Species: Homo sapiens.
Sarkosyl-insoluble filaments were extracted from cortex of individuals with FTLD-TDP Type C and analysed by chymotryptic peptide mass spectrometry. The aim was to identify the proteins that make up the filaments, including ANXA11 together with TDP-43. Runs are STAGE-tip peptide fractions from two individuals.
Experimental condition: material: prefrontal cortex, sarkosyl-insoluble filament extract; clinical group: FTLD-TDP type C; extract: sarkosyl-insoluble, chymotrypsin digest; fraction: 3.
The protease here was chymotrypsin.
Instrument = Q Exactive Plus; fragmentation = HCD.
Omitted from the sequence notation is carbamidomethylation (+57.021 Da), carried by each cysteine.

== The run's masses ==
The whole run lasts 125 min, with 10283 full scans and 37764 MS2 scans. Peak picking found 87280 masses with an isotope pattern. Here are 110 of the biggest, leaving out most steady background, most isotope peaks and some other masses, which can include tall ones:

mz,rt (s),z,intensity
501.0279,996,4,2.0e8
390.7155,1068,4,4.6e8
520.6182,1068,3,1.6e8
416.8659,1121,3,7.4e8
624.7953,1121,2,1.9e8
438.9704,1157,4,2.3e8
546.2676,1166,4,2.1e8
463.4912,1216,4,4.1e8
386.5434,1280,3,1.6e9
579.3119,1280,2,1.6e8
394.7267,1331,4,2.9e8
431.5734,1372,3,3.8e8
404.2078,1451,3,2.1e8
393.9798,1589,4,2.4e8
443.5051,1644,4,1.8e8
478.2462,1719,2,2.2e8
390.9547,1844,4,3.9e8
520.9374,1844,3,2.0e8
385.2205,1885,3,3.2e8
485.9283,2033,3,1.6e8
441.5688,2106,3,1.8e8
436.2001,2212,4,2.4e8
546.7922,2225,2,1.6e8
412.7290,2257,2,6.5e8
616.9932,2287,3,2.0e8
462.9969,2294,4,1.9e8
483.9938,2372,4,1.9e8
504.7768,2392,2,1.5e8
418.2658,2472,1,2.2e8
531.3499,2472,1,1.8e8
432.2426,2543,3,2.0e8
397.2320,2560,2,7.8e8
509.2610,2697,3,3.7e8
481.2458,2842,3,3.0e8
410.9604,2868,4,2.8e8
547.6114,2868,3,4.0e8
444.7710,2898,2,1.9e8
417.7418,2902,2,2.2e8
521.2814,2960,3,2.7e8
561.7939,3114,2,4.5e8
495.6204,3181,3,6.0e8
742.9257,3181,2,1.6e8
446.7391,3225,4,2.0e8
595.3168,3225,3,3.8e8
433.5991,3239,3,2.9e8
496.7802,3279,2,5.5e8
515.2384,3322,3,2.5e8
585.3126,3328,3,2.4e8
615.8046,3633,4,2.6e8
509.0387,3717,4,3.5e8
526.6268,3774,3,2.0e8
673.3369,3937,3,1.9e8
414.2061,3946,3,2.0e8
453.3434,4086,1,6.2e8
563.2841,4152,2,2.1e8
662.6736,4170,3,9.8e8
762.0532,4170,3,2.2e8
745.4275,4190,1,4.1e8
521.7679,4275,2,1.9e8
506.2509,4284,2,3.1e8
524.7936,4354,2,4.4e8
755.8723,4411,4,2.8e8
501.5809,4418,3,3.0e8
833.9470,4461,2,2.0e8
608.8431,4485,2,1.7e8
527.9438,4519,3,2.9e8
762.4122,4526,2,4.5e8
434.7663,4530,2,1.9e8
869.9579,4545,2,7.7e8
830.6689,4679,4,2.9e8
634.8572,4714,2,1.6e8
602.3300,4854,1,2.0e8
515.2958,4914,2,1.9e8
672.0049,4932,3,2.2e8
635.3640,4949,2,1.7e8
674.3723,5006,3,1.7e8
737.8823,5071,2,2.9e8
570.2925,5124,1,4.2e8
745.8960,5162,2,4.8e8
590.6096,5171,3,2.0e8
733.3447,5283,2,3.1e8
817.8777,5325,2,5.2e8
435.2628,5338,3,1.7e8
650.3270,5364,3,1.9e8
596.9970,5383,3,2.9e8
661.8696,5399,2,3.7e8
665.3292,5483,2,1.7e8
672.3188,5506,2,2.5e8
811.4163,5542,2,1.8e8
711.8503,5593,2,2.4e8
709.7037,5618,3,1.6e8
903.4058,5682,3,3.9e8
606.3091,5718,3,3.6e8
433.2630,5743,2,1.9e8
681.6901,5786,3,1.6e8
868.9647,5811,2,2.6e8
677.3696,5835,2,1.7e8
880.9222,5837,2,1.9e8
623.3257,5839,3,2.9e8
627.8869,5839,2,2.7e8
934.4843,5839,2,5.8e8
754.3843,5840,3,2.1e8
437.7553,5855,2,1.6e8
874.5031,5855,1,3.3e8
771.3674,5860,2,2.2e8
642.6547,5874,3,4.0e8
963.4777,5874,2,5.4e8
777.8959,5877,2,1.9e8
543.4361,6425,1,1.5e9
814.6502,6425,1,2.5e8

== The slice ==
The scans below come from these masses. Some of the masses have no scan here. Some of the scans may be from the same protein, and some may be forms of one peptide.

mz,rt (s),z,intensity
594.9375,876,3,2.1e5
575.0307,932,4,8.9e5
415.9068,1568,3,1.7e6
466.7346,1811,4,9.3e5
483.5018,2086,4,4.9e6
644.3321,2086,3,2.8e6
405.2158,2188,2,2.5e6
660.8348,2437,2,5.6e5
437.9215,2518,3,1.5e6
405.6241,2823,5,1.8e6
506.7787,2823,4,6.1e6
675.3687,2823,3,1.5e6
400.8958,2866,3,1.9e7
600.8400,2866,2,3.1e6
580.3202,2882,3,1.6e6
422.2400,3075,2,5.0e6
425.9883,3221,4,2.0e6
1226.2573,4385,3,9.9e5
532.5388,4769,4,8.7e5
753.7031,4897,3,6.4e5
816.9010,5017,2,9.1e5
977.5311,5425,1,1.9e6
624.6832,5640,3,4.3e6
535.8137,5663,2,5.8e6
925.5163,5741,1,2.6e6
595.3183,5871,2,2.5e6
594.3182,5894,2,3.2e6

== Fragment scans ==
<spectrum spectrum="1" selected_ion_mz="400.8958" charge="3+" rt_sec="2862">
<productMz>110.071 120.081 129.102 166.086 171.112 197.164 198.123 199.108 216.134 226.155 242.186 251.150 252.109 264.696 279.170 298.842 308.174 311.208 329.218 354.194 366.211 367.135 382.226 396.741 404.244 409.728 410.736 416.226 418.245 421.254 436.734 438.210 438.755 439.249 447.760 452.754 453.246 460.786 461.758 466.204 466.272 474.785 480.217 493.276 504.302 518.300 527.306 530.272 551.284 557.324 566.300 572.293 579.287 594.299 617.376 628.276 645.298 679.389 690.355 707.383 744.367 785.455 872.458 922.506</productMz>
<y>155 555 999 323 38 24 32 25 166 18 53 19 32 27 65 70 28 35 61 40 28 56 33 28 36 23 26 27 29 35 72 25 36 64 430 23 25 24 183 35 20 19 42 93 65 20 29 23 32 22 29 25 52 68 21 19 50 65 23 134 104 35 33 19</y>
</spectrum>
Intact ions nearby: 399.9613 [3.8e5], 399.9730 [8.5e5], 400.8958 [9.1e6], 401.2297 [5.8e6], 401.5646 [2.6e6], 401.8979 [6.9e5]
Marked peaks: 166.086 -> y1; 279.170 -> y2; 416.226 -> y3; 530.272 -> y4; 645.298 -> y5; 744.367 -> y6; 872.458 -> y7; 436.734 -> y7++; 493.276 -> y8++; 557.324 -> y9++; 216.134 -> b2; 329.218 -> b3; 785.455 -> b7; 922.506 -> b8; 461.758 -> b8++; 518.300 -> b9++; 628.276 -> y5-NH3; 198.123 -> b2-H2O; 199.108 -> b2-NH3; 311.208 -> b3-H2O; 452.754 -> b8-H2O++; 453.246 -> b8-NH3++; 242.186 -> internal-KI; 251.150 -> internal-HL; 252.109 -> internal-NH; 367.135 -> internal-DNH; 466.204 -> internal-VDNH; 480.217 -> internal-DNHL; 110.071 -> H immonium; 120.081 -> F immonium
Rank 1: SKIKVDNHLF
Conf.: 0.99
Close rivals: none close

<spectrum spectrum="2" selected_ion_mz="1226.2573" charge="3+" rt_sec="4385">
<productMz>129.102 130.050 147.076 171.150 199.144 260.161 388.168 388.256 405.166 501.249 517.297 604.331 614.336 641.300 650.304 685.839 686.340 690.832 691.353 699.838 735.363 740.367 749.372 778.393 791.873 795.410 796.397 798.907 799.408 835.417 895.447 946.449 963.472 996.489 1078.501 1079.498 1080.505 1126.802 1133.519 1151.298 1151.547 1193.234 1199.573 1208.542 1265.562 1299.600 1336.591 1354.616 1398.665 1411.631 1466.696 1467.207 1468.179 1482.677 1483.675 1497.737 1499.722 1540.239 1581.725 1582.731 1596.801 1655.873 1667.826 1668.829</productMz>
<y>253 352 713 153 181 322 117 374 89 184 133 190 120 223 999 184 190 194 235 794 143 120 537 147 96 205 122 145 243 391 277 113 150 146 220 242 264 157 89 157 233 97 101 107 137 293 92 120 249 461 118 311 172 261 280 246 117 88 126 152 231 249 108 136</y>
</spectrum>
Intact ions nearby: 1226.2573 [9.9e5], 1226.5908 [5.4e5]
Marked peaks: no assignments
Rank 1: no reliable match

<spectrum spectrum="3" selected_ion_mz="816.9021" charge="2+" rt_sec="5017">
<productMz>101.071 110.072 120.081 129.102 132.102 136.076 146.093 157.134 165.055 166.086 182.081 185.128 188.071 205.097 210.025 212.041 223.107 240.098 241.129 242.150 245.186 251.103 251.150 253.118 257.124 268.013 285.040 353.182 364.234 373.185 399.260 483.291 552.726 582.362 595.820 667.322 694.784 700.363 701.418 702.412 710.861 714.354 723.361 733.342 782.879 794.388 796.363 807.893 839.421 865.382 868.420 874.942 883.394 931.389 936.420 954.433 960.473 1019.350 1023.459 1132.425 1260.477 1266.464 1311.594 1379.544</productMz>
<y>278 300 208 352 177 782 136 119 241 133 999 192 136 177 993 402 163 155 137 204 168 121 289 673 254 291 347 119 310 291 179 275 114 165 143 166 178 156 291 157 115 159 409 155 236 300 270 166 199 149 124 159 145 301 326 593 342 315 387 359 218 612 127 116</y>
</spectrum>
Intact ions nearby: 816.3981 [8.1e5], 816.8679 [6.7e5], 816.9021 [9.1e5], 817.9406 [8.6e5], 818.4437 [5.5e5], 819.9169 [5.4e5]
Marked peaks: no assignments
Rank 1: unknown

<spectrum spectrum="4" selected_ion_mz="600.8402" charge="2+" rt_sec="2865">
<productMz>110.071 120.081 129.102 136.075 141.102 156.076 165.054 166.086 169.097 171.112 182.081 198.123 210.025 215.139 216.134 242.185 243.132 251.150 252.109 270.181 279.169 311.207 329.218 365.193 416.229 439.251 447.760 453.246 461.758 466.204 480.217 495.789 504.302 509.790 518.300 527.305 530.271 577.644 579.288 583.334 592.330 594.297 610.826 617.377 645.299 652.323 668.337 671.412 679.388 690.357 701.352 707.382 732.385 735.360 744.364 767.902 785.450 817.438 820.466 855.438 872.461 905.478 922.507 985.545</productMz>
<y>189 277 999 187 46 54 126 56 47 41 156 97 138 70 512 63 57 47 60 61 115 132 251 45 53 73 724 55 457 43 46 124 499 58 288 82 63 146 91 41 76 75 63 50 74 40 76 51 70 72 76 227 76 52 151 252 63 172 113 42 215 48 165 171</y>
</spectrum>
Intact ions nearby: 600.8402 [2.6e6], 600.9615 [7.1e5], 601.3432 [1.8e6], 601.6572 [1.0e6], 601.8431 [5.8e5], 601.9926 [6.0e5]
The same neutral mass as scan 1, in a different charge state and at about the same time. Recurring here: scan 1's b9++, y1, y2, y3, y4, y5, y6 and y7.
Marked peaks: 166.086 -> y1; 279.169 -> y2; 416.229 -> y3; 530.271 -> y4; 645.299 -> y5; 744.364 -> y6; 872.461 -> y7; 985.545 -> y8; 216.134 -> b2; 329.218 -> b3; 671.412 -> b6; 785.450 -> b7; 922.507 -> b8; 461.758 -> b8++; 518.300 -> b9++; 855.438 -> y7-NH3; 198.123 -> b2-H2O; 311.207 -> b3-H2O; 270.181 -> b5-NH3++; 905.478 -> b8-NH3; 453.246 -> b8-NH3++; 509.790 -> b9-NH3++; 592.330 -> prec-NH3++; 242.185 -> internal-KI; 251.150 -> internal-HL; 252.109 -> internal-NH; 365.193 -> internal-NHL; 466.204 -> internal-VDNH; 480.217 -> internal-DNHL; 110.071 -> H immonium; 120.081 -> F immonium
Rank 1: SKIKVDNHLF
Conf.: 0.99
Close rivals: none close

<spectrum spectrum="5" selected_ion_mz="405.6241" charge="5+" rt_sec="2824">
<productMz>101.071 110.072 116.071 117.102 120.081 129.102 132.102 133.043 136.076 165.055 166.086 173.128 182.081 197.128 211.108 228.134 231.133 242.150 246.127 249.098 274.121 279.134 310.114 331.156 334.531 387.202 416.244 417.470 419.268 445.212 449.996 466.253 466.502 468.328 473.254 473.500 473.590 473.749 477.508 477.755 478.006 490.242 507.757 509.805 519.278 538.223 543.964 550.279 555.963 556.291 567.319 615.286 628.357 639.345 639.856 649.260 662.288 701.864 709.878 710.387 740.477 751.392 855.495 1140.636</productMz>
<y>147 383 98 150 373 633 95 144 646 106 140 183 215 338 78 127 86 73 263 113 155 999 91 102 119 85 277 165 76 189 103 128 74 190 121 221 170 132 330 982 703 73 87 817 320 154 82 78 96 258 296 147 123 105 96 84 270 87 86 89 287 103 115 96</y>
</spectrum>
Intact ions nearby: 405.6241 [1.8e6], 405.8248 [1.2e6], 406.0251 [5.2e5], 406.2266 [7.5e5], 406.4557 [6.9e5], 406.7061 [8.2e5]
Marked peaks: 182.081 -> y1; 279.134 -> y2; 509.805 -> y8++; 567.319 -> y9++; 416.244 -> y10+++; 709.878 -> y12++; 473.590 -> y12+++; 519.278 -> y13+++; 228.134 -> b2; 211.108 -> b2-NH3; 751.392 -> b13-NH3++; 310.114 -> internal-HGD; 101.071 -> Q immonium; 110.072 -> H immonium; 136.076 -> Y immonium
Rank 1: VQLQHGDIDKRVEVKPY
Conf.: 0.99
Close rivals: none close

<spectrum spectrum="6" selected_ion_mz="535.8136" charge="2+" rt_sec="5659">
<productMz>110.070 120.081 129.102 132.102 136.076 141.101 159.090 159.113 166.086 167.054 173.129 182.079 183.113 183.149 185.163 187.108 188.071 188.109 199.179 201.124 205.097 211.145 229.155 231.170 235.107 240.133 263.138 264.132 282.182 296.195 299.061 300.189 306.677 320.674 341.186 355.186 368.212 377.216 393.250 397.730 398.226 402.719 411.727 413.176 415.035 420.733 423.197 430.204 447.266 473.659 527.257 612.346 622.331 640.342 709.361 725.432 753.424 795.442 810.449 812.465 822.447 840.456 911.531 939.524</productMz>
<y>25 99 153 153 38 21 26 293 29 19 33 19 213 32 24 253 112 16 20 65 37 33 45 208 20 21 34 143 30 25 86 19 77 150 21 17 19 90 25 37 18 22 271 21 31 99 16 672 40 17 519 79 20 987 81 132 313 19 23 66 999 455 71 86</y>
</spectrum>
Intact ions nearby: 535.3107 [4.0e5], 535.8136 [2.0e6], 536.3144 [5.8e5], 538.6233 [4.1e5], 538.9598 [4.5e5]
Marked peaks: 132.102 -> y1; 231.170 -> y2; 430.204 -> b4; 527.257 -> b5; 264.132 -> b5++; 640.342 -> b6; 320.674 -> b6++; 753.424 -> b7; 377.216 -> b7++; 840.456 -> b8; 420.733 -> b8++; 939.524 -> b9; 300.189 -> y3-H2O; 413.176 -> b4-NH3; 622.331 -> b6-H2O; 368.212 -> b7-H2O++; 822.447 -> b8-H2O; 411.727 -> b8-H2O++; 612.346 -> a6; 725.432 -> a7; 812.465 -> a8; 911.531 -> a9; 159.113 -> internal-SV-CO; 173.129 -> internal-LS-CO; 183.113 -> internal-LS-H2O; 183.149 -> internal-PL-CO; 187.108 -> internal-SV; 201.124 -> internal-LS; 211.145 -> internal-PL; 188.109 -> internal-SV iso1
Rank 1: RASDPLLSVL
Conf.: 0.99
Close rivals: none close

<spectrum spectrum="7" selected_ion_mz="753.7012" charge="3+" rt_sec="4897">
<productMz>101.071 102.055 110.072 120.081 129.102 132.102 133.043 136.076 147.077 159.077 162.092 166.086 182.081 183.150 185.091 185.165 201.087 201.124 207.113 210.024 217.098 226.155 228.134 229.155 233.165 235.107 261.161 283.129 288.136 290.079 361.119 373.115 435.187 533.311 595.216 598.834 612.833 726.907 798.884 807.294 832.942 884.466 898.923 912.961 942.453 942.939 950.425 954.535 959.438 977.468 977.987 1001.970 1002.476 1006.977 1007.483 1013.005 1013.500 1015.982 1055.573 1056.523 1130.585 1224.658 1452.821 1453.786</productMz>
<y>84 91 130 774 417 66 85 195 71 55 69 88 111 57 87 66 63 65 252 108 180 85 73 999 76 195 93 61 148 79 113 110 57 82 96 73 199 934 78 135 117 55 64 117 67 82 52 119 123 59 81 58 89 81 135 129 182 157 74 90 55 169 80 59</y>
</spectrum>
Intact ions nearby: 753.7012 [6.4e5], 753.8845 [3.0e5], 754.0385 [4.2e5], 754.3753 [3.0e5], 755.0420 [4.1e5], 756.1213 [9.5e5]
Marked peaks: 132.102 -> y1; 229.155 -> y2; 1130.585 -> y10; 1452.821 -> y13; 726.907 -> y13++; 832.942 -> y15++; 912.961 -> y16++; 977.468 -> y17++; 1013.005 -> y18++; 1056.523 -> y19++; 235.107 -> b2; 435.187 -> b4; 595.216 -> b5; 807.294 -> b7; 959.438 -> b17++; 1015.982 -> b18++; 217.098 -> b2-H2O; 288.136 -> b3-H2O; 950.425 -> b17-H2O++; 1006.977 -> b18-H2O++; 1007.483 -> b18-NH3++; 207.113 -> a2; 159.077 -> internal-SA; 201.087 -> internal-AE; 201.124 -> internal-LS; 226.155 -> internal-PK; 290.079 -> internal-EC; 361.119 -> internal-AEC; 373.115 -> internal-CPD; 102.055 -> E immonium; 120.081 -> F immonium; 133.043 -> C(cam) immonium; 1013.500 -> y18++ iso1
Rank 1: FSAECPDPPKTDLSRESIPL
Conf.: 0.99
Close rivals: none close

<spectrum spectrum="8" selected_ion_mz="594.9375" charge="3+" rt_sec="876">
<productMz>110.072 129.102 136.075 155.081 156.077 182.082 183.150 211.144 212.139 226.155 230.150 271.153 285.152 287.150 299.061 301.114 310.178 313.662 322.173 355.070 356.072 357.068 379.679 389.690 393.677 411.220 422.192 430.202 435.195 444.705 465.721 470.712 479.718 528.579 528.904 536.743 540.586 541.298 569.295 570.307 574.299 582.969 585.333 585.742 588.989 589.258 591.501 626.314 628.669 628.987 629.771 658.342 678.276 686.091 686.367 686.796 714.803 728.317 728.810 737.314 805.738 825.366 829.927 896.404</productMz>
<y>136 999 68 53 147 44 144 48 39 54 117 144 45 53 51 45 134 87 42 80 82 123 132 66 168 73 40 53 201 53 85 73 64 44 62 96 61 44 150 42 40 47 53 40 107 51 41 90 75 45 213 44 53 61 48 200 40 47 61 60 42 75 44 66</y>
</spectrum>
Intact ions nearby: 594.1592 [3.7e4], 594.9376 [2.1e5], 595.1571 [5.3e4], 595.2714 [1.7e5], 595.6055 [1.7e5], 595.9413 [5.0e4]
Marked peaks: 182.082 -> y1; 310.178 -> y2; 411.220 -> y3; 825.366 -> y7; 896.404 -> y8; 569.295 -> b4; 285.152 -> b4++; 626.314 -> b5; 313.662 -> b5++; 393.677 -> b6++; 479.718 -> b8++; 536.743 -> b9++; 629.771 -> b11++; 686.796 -> b12++; 737.314 -> b13++; 287.150 -> b2-NH3; 435.195 -> b7-H2O++; 470.712 -> b8-H2O++; 585.742 -> b10-NH3++; 678.276 -> b12-NH3++; 728.317 -> b13-H2O++; 728.810 -> b13-NH3++; 541.298 -> a4; 589.258 -> prec-NH3+++; 301.114 -> internal-AND; 110.072 -> H immonium; 136.075 -> Y immonium
Rank 1: FRQHGCTANDANTKY
Conf.: 0.99
Close rivals: none close

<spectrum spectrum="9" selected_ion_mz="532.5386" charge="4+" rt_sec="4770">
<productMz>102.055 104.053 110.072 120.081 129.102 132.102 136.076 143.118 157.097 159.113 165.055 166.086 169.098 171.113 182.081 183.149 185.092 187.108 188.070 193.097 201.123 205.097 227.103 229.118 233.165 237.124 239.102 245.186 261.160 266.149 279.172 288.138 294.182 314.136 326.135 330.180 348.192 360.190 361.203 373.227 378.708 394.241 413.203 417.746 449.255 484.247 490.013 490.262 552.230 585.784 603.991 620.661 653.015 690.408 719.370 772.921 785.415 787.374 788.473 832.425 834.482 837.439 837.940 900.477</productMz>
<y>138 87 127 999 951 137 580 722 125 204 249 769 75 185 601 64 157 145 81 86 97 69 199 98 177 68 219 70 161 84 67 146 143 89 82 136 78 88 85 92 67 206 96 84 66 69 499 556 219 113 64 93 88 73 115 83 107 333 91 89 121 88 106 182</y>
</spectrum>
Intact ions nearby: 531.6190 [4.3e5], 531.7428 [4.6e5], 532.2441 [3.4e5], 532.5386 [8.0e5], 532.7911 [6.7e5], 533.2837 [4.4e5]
Marked peaks: 166.086 -> y1; 294.182 -> y2; 690.408 -> y6; 394.241 -> y7++; 772.921 -> y14++; 837.439 -> y15++; 620.661 -> y17+++; 653.015 -> y18+++; 490.013 -> y18++++; 171.113 -> b2; 719.370 -> b14++; 143.118 -> a2; 413.203 -> internal-PSVE; 102.055 -> E immonium; 120.081 -> F immonium; 490.262 -> y18++++ iso1; 837.940 -> y15++ iso1
Rank 1: GLPSVEAEDKEGKPPISVKF
Conf.: 0.90
Close rivals: none close

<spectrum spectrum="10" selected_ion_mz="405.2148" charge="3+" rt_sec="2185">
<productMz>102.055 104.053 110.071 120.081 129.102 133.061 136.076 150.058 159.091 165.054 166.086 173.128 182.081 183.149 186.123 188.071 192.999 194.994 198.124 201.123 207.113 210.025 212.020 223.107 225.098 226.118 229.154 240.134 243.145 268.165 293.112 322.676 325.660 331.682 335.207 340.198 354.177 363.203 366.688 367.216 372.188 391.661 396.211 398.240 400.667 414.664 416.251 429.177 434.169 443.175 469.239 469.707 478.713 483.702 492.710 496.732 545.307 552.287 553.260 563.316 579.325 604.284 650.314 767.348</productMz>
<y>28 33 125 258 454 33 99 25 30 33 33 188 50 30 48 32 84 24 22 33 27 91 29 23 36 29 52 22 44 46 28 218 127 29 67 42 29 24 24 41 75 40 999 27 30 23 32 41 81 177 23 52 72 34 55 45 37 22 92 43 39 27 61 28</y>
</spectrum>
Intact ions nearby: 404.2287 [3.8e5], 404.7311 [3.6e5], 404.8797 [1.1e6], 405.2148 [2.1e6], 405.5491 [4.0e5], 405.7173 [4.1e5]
Marked peaks: 182.081 -> y1; 553.260 -> y5; 650.314 -> y6; 325.660 -> y6++; 201.123 -> b2; 416.251 -> b4; 563.316 -> b5; 293.112 -> y2-H2O; 398.240 -> b4-H2O; 545.307 -> b5-H2O; 173.128 -> a2; 243.145 -> internal-GGK; 340.198 -> internal-PGGK; 363.203 -> internal-KSF; 372.188 -> internal-GGKE; 469.239 -> internal-PGGKE; 102.055 -> E immonium; 120.081 -> F immonium; 136.076 -> Y immonium
Rank 1: SIKSFPGGKEY as its M+1 isotope
Conf.: 0.95
Close rivals: none close

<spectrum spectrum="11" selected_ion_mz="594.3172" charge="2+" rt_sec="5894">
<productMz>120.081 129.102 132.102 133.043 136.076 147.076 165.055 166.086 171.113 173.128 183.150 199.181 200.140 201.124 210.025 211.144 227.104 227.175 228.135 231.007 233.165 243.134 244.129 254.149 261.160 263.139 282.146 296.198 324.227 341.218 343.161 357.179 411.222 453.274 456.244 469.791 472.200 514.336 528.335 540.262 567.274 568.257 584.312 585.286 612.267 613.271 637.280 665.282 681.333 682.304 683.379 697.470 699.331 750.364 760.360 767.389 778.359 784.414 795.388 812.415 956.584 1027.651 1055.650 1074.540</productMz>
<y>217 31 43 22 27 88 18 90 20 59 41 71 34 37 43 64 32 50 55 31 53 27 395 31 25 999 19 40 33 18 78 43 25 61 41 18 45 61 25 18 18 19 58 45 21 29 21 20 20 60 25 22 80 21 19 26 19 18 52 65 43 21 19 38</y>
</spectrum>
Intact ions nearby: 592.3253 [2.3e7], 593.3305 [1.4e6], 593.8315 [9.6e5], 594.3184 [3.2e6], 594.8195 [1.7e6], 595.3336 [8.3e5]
Marked peaks: 166.086 -> y1; 263.139 -> y2; 1074.540 -> y9; 228.135 -> b2; 343.161 -> b3; 456.244 -> b4; 585.286 -> b5; 699.331 -> b6; 812.415 -> b7; 567.274 -> b5-H2O; 568.257 -> b5-NH3; 682.304 -> b6-NH3; 795.388 -> b7-NH3; 200.140 -> a2; 183.150 -> internal-IP-CO; 199.181 -> internal-II-CO; 211.144 -> internal-IP; 227.175 -> internal-II; 243.134 -> internal-LE; 324.227 -> internal-IIP; 341.218 -> internal-NII; 357.179 -> internal-LEN; 472.200 -> internal-NDLE; 120.081 -> F immonium
Rank 1: LNDLENIIPF
Conf.: 0.99
Close rivals: none close

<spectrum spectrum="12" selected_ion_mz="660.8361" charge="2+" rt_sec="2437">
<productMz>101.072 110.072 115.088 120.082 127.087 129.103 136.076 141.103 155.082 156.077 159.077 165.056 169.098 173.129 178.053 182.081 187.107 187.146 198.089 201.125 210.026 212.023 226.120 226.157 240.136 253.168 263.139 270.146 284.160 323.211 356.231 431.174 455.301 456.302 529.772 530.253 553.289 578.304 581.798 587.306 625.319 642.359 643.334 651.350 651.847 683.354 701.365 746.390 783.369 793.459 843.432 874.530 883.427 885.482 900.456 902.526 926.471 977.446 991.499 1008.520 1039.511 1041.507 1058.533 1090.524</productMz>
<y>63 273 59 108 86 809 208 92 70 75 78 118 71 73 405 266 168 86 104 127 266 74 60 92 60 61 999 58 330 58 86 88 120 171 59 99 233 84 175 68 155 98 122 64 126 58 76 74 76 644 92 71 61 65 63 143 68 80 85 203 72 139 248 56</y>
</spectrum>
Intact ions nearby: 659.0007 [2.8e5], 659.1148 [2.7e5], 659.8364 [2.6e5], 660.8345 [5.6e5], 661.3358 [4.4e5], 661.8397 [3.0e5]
Marked peaks: 263.139 -> y2; 783.369 -> y6; 1008.520 -> y8; 553.289 -> y9++; 581.798 -> y10++; 625.319 -> y11++; 159.077 -> b2; 701.365 -> b7; 1058.533 -> b10; 529.772 -> b10++; 578.304 -> b11++; 991.499 -> y8-NH3; 198.089 -> b3-H2O; 683.354 -> b7-H2O; 926.471 -> b9-H2O; 1041.507 -> b10-NH3; 323.211 -> internal-PPK; 746.390 -> internal-PKYKDN; 120.082 -> F immonium; 136.076 -> Y immonium
Rank 1: ASGPPKYKDNPF
Conf.: 0.98
Close rivals: none close

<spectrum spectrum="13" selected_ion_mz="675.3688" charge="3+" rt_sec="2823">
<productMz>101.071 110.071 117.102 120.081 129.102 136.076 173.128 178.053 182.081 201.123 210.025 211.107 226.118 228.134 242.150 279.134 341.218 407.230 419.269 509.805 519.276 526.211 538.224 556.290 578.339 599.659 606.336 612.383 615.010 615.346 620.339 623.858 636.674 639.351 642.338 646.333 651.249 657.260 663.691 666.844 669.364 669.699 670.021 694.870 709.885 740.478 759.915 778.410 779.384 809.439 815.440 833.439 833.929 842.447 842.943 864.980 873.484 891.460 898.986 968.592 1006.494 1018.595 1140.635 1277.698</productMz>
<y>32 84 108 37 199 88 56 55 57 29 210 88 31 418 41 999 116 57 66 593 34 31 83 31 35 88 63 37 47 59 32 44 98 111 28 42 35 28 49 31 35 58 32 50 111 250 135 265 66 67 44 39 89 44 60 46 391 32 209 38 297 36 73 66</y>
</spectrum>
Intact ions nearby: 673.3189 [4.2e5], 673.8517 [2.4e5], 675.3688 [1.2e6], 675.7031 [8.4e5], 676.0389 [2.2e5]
The same neutral mass as scan 5, at another charge and at about the same time. Shared peaks include scan 5's b2, y1, y2, y8++ and y12++.
Marked peaks: 182.081 -> y1; 279.134 -> y2; 407.230 -> y3; 1018.595 -> y8; 509.805 -> y8++; 623.858 -> y10++; 709.885 -> y12++; 778.410 -> y13++; 842.447 -> y14++; 898.986 -> y15++; 599.659 -> y15+++; 228.134 -> b2; 341.218 -> b3; 606.336 -> b5; 891.460 -> b8; 1006.494 -> b9; 809.439 -> b14++; 873.484 -> b15++; 615.346 -> y10-NH3++; 833.439 -> y14-H2O++; 833.929 -> y14-NH3++; 211.107 -> b2-NH3; 646.333 -> b6-NH3; 864.980 -> b15-NH3++; 578.339 -> a5; 669.364 -> prec-H2O+++; 669.699 -> prec-NH3+++; 242.150 -> internal-QL; 101.071 -> Q immonium; 110.071 -> H immonium; 136.076 -> Y immonium; 842.943 -> y14++ iso1
Rank 1: VQLQHGDIDKRVEVKPY
Conf.: 0.99
Close rivals: none close

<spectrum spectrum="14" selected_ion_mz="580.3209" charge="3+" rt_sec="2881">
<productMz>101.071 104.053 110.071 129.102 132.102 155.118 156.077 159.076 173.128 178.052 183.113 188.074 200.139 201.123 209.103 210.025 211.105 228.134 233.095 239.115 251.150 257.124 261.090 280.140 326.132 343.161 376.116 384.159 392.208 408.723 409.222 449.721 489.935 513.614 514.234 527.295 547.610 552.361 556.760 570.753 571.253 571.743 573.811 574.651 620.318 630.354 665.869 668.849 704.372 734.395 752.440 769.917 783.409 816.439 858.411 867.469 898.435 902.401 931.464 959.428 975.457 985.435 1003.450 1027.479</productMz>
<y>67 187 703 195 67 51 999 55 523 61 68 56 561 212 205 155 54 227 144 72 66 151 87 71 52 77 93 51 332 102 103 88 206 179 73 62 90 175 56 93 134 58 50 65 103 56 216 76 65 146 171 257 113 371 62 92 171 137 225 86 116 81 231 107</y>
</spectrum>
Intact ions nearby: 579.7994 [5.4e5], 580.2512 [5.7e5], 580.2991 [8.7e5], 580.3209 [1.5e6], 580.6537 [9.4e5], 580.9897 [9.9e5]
Marked peaks: 132.102 -> y1; 573.811 -> y10++; 630.354 -> y11++; 665.869 -> y12++; 734.395 -> y13++; 489.935 -> y13+++; 769.917 -> y14++; 513.614 -> y14+++; 201.123 -> b2; 409.222 -> b4; 183.113 -> b2-H2O; 173.128 -> a2; 574.651 -> prec-NH3+++; 280.140 -> internal-AHA; 101.071 -> Q immonium; 110.071 -> H immonium
Rank 1: TVAHAISERVEKQSAL
Conf.: 0.90
Close rivals: none close

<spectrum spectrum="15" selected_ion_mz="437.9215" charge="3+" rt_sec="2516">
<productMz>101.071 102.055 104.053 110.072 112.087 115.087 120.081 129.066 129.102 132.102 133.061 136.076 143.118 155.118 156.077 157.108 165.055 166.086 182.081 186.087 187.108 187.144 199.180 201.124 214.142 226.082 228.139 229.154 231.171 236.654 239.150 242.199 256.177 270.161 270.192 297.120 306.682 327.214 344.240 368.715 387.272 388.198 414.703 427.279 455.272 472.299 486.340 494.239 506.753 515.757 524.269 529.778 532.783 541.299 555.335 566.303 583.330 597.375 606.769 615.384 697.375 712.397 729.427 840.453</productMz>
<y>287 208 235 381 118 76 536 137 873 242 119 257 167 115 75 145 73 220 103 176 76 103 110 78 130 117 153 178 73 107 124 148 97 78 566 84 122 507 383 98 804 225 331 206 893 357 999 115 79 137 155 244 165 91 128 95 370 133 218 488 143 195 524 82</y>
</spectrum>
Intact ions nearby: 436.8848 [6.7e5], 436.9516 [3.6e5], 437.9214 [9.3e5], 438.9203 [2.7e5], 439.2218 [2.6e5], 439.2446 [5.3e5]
Marked peaks: 132.102 -> y1; 231.171 -> y2; 387.272 -> y3; 486.340 -> y4; 615.384 -> y5; 729.427 -> y6; 270.192 -> b2; 327.214 -> b3; 455.272 -> b4; 228.139 -> b4++; 583.330 -> b5; 697.375 -> b6; 541.299 -> b9++; 597.375 -> y5-H2O; 712.397 -> y6-NH3; 840.453 -> y7-NH3; 566.303 -> b5-NH3; 532.783 -> b9-NH3++; 242.199 -> a2; 427.279 -> a4; 555.335 -> a5; 186.087 -> internal-GQ; 256.177 -> internal-VR; 101.071 -> Q immonium; 102.055 -> E immonium; 112.087 -> R-NH3 immonium
Rank 1: RIGQQNEVRVL
Conf.: 0.99
Close rivals: none close

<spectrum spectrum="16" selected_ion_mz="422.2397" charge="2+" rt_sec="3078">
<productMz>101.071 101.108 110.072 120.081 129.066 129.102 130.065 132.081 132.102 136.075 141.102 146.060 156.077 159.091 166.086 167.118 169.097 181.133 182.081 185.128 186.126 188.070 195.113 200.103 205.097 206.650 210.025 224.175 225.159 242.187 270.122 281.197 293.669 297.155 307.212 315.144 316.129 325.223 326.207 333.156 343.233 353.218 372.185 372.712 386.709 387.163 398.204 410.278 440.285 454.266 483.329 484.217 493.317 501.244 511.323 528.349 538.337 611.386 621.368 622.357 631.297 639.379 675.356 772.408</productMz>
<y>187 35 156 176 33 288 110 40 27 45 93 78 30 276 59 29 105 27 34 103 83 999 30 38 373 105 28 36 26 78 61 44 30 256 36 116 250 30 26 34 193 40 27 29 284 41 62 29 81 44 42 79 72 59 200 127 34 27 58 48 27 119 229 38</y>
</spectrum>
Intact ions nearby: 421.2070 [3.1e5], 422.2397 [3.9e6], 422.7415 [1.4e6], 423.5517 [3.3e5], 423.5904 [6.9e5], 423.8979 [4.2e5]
Marked peaks: 205.097 -> y1; 333.156 -> y2; 501.244 -> y4; 242.187 -> b2; 343.233 -> b3; 440.285 -> b4; 511.323 -> b5; 639.379 -> b6; 315.144 -> y2-H2O; 316.129 -> y2-NH3; 387.163 -> y3-NH3; 484.217 -> y4-NH3; 224.175 -> b2-H2O; 225.159 -> b2-NH3; 325.223 -> b3-H2O; 326.207 -> b3-NH3; 493.317 -> b5-H2O; 621.368 -> b6-H2O; 622.357 -> b6-NH3; 101.108 -> a1; 483.329 -> a5; 611.386 -> a6; 297.155 -> internal-PAQ; 398.204 -> internal-TPAQ; 101.071 -> Q immonium; 159.091 -> W immonium
Rank 1: KLTPAQW
Conf.: 0.99
Close rivals: none close

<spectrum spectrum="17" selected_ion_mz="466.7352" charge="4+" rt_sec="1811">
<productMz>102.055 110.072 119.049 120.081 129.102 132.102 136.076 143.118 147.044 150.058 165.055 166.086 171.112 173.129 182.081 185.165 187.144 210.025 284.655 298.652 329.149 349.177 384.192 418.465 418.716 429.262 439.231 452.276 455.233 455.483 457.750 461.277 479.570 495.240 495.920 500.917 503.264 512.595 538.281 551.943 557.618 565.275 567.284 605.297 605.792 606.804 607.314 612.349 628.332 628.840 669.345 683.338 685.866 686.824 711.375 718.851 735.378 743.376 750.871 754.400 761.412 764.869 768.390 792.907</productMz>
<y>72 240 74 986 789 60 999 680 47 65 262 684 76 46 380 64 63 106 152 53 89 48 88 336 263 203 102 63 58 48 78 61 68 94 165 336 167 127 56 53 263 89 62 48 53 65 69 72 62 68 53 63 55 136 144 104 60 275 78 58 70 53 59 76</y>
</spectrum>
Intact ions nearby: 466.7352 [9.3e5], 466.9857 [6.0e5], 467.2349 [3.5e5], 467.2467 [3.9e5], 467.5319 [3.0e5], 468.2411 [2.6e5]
Marked peaks: 166.086 -> y1; 329.149 -> y2; 565.275 -> y13+++; 171.112 -> b2; 298.652 -> b5++; 718.851 -> b12++; 479.570 -> b12+++; 768.390 -> b13++; 512.595 -> b13+++; 143.118 -> a2; 455.233 -> internal-NSPR; 102.055 -> E immonium; 110.072 -> H immonium; 120.081 -> F immonium; 136.076 -> Y immonium
Rank 1: GIKCHENSPRKEVYF
Conf.: 0.75
Close rivals: anything else, 0.25

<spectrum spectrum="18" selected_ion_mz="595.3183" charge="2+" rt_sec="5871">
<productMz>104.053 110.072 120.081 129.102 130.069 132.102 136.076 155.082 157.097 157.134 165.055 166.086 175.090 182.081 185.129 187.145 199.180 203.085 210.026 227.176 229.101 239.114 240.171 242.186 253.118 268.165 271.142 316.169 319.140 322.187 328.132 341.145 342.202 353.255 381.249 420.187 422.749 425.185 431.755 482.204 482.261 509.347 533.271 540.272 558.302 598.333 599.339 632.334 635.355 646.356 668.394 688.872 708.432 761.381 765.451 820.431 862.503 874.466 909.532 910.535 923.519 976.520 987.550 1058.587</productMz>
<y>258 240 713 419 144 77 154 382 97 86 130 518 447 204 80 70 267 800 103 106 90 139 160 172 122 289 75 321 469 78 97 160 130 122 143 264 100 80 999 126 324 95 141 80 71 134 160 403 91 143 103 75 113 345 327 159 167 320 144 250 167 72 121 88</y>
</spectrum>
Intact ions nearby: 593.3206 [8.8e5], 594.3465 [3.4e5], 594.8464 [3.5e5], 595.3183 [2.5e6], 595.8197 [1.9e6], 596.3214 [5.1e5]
Marked peaks: 182.081 -> y1; 319.140 -> y2; 420.187 -> y3; 533.271 -> y4; 646.356 -> y5; 761.381 -> y6; 874.466 -> y7; 987.550 -> y8; 1058.587 -> y9; 203.085 -> b2; 316.169 -> b3; 175.090 -> a2; 342.202 -> internal-IID; 104.053 -> M immonium; 110.072 -> H immonium; 136.076 -> Y immonium
Rank 1: MAIIDILTHY
Conf.: 0.99
Close rivals: none close

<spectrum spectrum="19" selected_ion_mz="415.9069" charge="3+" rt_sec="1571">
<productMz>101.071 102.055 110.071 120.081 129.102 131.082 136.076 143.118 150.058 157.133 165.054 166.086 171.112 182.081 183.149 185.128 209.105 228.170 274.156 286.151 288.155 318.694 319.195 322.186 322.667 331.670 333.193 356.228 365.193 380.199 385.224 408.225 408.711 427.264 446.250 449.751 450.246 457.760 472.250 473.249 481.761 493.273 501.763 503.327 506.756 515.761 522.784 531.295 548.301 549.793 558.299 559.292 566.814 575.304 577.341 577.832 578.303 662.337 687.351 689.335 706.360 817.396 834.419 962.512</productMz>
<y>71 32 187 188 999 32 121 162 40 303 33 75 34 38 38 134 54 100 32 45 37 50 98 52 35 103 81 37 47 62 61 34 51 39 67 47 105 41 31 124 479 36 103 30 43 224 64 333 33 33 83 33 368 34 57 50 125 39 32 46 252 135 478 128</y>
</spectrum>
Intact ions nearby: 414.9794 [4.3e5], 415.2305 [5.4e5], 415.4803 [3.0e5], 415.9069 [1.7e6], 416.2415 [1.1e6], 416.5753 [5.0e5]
Marked peaks: 166.086 -> y1; 322.186 -> y2; 450.246 -> y3; 578.303 -> y4; 706.360 -> y5; 834.419 -> y6; 962.512 -> y7; 481.761 -> y7++; 531.295 -> y8++; 566.814 -> y9++; 185.128 -> b2; 689.335 -> y5-NH3; 817.396 -> y6-NH3; 473.249 -> y7-NH3++; 522.784 -> y8-NH3++; 558.299 -> y9-NH3++; 157.133 -> a2; 143.118 -> internal-AV-CO; 171.112 -> internal-AV; 228.170 -> internal-VK; 356.228 -> internal-VKQ; 427.264 -> internal-AVKQ; 101.071 -> Q immonium; 120.081 -> F immonium
Rank 1: LAVKQQQQRF
Conf.: 0.99
Close rivals: none close

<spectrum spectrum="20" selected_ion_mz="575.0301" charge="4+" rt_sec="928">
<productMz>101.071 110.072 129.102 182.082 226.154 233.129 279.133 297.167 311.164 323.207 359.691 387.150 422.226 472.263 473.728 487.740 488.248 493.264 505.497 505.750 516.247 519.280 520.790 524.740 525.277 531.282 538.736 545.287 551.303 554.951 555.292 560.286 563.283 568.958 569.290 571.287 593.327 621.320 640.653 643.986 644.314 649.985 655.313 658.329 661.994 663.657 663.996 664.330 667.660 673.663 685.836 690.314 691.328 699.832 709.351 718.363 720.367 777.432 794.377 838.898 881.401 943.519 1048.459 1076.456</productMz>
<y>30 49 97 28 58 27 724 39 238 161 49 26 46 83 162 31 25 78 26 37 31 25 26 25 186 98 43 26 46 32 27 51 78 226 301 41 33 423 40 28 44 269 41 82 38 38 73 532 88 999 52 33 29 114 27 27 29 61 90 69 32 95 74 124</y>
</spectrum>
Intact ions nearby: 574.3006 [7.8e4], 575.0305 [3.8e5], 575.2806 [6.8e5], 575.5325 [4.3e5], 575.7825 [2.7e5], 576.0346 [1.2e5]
Marked peaks: 182.082 -> y1; 279.133 -> y2; 794.377 -> y8; 881.401 -> y9; 838.898 -> y17++; 422.226 -> b3; 493.264 -> b4; 621.320 -> b5; 311.164 -> b5++; 359.691 -> b6++; 943.519 -> b8; 472.263 -> b8++; 520.790 -> b9++; 649.985 -> b19+++; 673.663 -> b20+++; 593.327 -> a5; 226.154 -> internal-PK; 323.207 -> internal-PPK; 387.150 -> internal-PSSD; 101.071 -> Q immonium; 110.072 -> H immonium
Rank 1: RQHAQPPKPSSDSSGGRSSAPY
Conf.: 0.99
Close rivals: none close

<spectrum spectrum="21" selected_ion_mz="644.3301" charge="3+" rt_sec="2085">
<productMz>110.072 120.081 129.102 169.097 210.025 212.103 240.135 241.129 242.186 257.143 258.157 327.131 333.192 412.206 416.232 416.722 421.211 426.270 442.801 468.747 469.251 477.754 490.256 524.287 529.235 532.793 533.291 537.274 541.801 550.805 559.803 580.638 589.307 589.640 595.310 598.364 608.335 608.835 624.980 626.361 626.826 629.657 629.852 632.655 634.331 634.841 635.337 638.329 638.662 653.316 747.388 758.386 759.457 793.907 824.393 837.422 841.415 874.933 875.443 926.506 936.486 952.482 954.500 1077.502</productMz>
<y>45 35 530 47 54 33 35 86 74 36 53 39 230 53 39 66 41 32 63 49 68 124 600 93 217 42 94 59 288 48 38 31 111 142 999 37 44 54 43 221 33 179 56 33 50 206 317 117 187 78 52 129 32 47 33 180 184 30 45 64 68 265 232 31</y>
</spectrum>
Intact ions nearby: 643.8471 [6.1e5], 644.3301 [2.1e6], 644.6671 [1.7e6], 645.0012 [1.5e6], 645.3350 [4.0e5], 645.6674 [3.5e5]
Marked peaks: 537.274 -> y5; 490.256 -> y9++; 653.316 -> y12++; 758.386 -> y14++; 793.907 -> y15++; 837.422 -> y16++; 258.157 -> b2; 257.143 -> b5++; 626.361 -> b6; 952.482 -> b9; 747.388 -> y7-NH3; 875.443 -> y8-NH3; 1077.502 -> y10-NH3; 241.129 -> b2-NH3; 874.933 -> b17-NH3++; 598.364 -> a6; 638.329 -> prec-H2O+++; 638.662 -> prec-NH3+++; 327.131 -> internal-PND; 120.081 -> F immonium
Rank 1: TRSAPLPNDSQARSGARF
Conf.: 0.90
Close rivals: none close

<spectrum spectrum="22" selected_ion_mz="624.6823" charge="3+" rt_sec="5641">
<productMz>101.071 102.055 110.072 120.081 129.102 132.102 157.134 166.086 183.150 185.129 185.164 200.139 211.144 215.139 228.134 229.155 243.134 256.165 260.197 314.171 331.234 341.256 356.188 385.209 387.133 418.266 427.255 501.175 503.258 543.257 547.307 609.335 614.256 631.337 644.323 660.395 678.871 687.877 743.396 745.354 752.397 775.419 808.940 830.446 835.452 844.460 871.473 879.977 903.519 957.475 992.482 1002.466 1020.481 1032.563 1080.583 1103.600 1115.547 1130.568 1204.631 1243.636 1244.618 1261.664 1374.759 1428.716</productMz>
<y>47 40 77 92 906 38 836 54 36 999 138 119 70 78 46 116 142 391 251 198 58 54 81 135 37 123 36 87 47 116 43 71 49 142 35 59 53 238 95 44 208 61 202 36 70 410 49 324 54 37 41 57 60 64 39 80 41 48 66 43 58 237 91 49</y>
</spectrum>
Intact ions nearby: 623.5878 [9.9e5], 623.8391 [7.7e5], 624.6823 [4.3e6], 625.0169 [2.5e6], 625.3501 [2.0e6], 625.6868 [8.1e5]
Marked peaks: 132.102 -> y1; 260.197 -> y2; 331.234 -> y3; 418.266 -> y4; 547.307 -> y5; 660.395 -> y6; 775.419 -> y7; 903.519 -> y8; 1032.563 -> y9; 1103.600 -> y10; 1204.631 -> y11; 1261.664 -> y12; 631.337 -> y12++; 1374.759 -> y13; 687.877 -> y13++; 752.397 -> y14++; 808.940 -> y15++; 844.460 -> y16++; 879.977 -> y17++; 185.129 -> b2; 256.165 -> b3; 678.871 -> y13-H2O++; 743.396 -> y14-H2O++; 835.452 -> y16-H2O++; 871.473 -> y17-NH3++; 157.134 -> a2; 200.139 -> internal-AK; 215.139 -> internal-LE-CO; 243.134 -> internal-LE; 314.171 -> internal-ALE; 385.209 -> internal-AALE; 427.255 -> internal-ALEL; 102.055 -> E immonium
Rank 1: IAALELGTAEKDLESAKL
Conf.: 0.99
Close rivals: none close

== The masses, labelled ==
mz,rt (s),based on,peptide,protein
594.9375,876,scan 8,FRQHGCTANDANTKY,ARFGAP2
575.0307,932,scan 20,RQHAQPPKPSSDSSGGRSSAPY,TBCK
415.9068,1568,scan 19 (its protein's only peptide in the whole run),LAVKQQQQRF,EXOC1 (rests on one peptide)
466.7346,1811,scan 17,GIKCHENSPRKEVYF (uncertain),"PIP4K2A, if the peptide is right"
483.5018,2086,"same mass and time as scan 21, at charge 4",TRSAPLPNDSQARSGARF,PIP4K2A
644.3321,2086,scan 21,TRSAPLPNDSQARSGARF,PIP4K2A
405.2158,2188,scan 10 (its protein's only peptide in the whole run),SIKSFPGGKEY as its M+1 isotope,AP1M1 (or a close relative) (rests on one peptide)
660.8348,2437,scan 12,ASGPPKYKDNPF,ARFGAP2
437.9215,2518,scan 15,RIGQQNEVRVL,SMARCA2 (or a close relative)
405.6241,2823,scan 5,VQLQHGDIDKRVEVKPY,CPEB2
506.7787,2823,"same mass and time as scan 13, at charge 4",VQLQHGDIDKRVEVKPY,CPEB2
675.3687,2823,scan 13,VQLQHGDIDKRVEVKPY,CPEB2
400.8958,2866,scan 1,SKIKVDNHLF,PIP4K2A (or a close relative)
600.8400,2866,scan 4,SKIKVDNHLF,PIP4K2A (or a close relative)
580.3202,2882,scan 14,TVAHAISERVEKQSAL,SMARCA2
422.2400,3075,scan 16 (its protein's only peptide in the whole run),KLTPAQW,S1PR1 (rests on one peptide)
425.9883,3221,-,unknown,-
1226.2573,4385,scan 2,unknown,-
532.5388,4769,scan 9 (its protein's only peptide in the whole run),GLPSVEAEDKEGKPPISVKF,AP1M1 (rests on one peptide)
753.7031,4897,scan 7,FSAECPDPPKTDLSRESIPL,TBCK
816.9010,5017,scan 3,unknown,-
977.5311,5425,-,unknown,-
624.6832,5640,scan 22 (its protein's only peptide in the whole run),IAALELGTAEKDLESAKL,RAP1GDS1 (rests on one peptide)
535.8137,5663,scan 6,RASDPLLSVL,PIP4K2A
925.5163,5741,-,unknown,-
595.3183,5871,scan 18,MAIIDILTHY,PIP4K2A
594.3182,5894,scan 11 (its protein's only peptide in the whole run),LNDLENIIPF,MGST1 (rests on one peptide)

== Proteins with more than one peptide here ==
- Scans 1, 4, 6, 18 and 21: 4 peptides of Phosphatidylinositol 5-phosphate 4-kinase type-2 alpha (PIP4K2A, P48426). These scans cover residues 32-41, 70-79, 117-134 and 355-364 of its 406 residues. 1 of the peptides could also come from a close relative. Scan 17 may belong here too.
- Scans 7 and 20: 2 peptides of TBC domain-containing protein kinase-like protein (TBCK, Q8TEA7). These scans cover residues 711-752 of its 893 residues.
- Scans 8 and 12: 2 peptides of ADP-ribosylation factor GTPase-activating protein 2 (ARFGAP2, Q8N6H7). These scans cover residues 92-106 and 352-363 of its 521 residues.
- Scans 9 and 10: 2 peptides of AP-1 complex subunit mu-1 (AP1M1, Q9BXS5). These scans cover residues 344-354 and 361-380 of its 423 residues. 1 of the peptides could also come from a close relative.
- Scans 14 and 15: 2 peptides of SWI/SNF-related matrix-associated actin-dependent regulator of chromatin subfamily A member 2 (SMARCA2, P51531). These scans cover residues 703-718 and 1162-1172 of its 1590 residues. 1 of the peptides could also come from a close relative.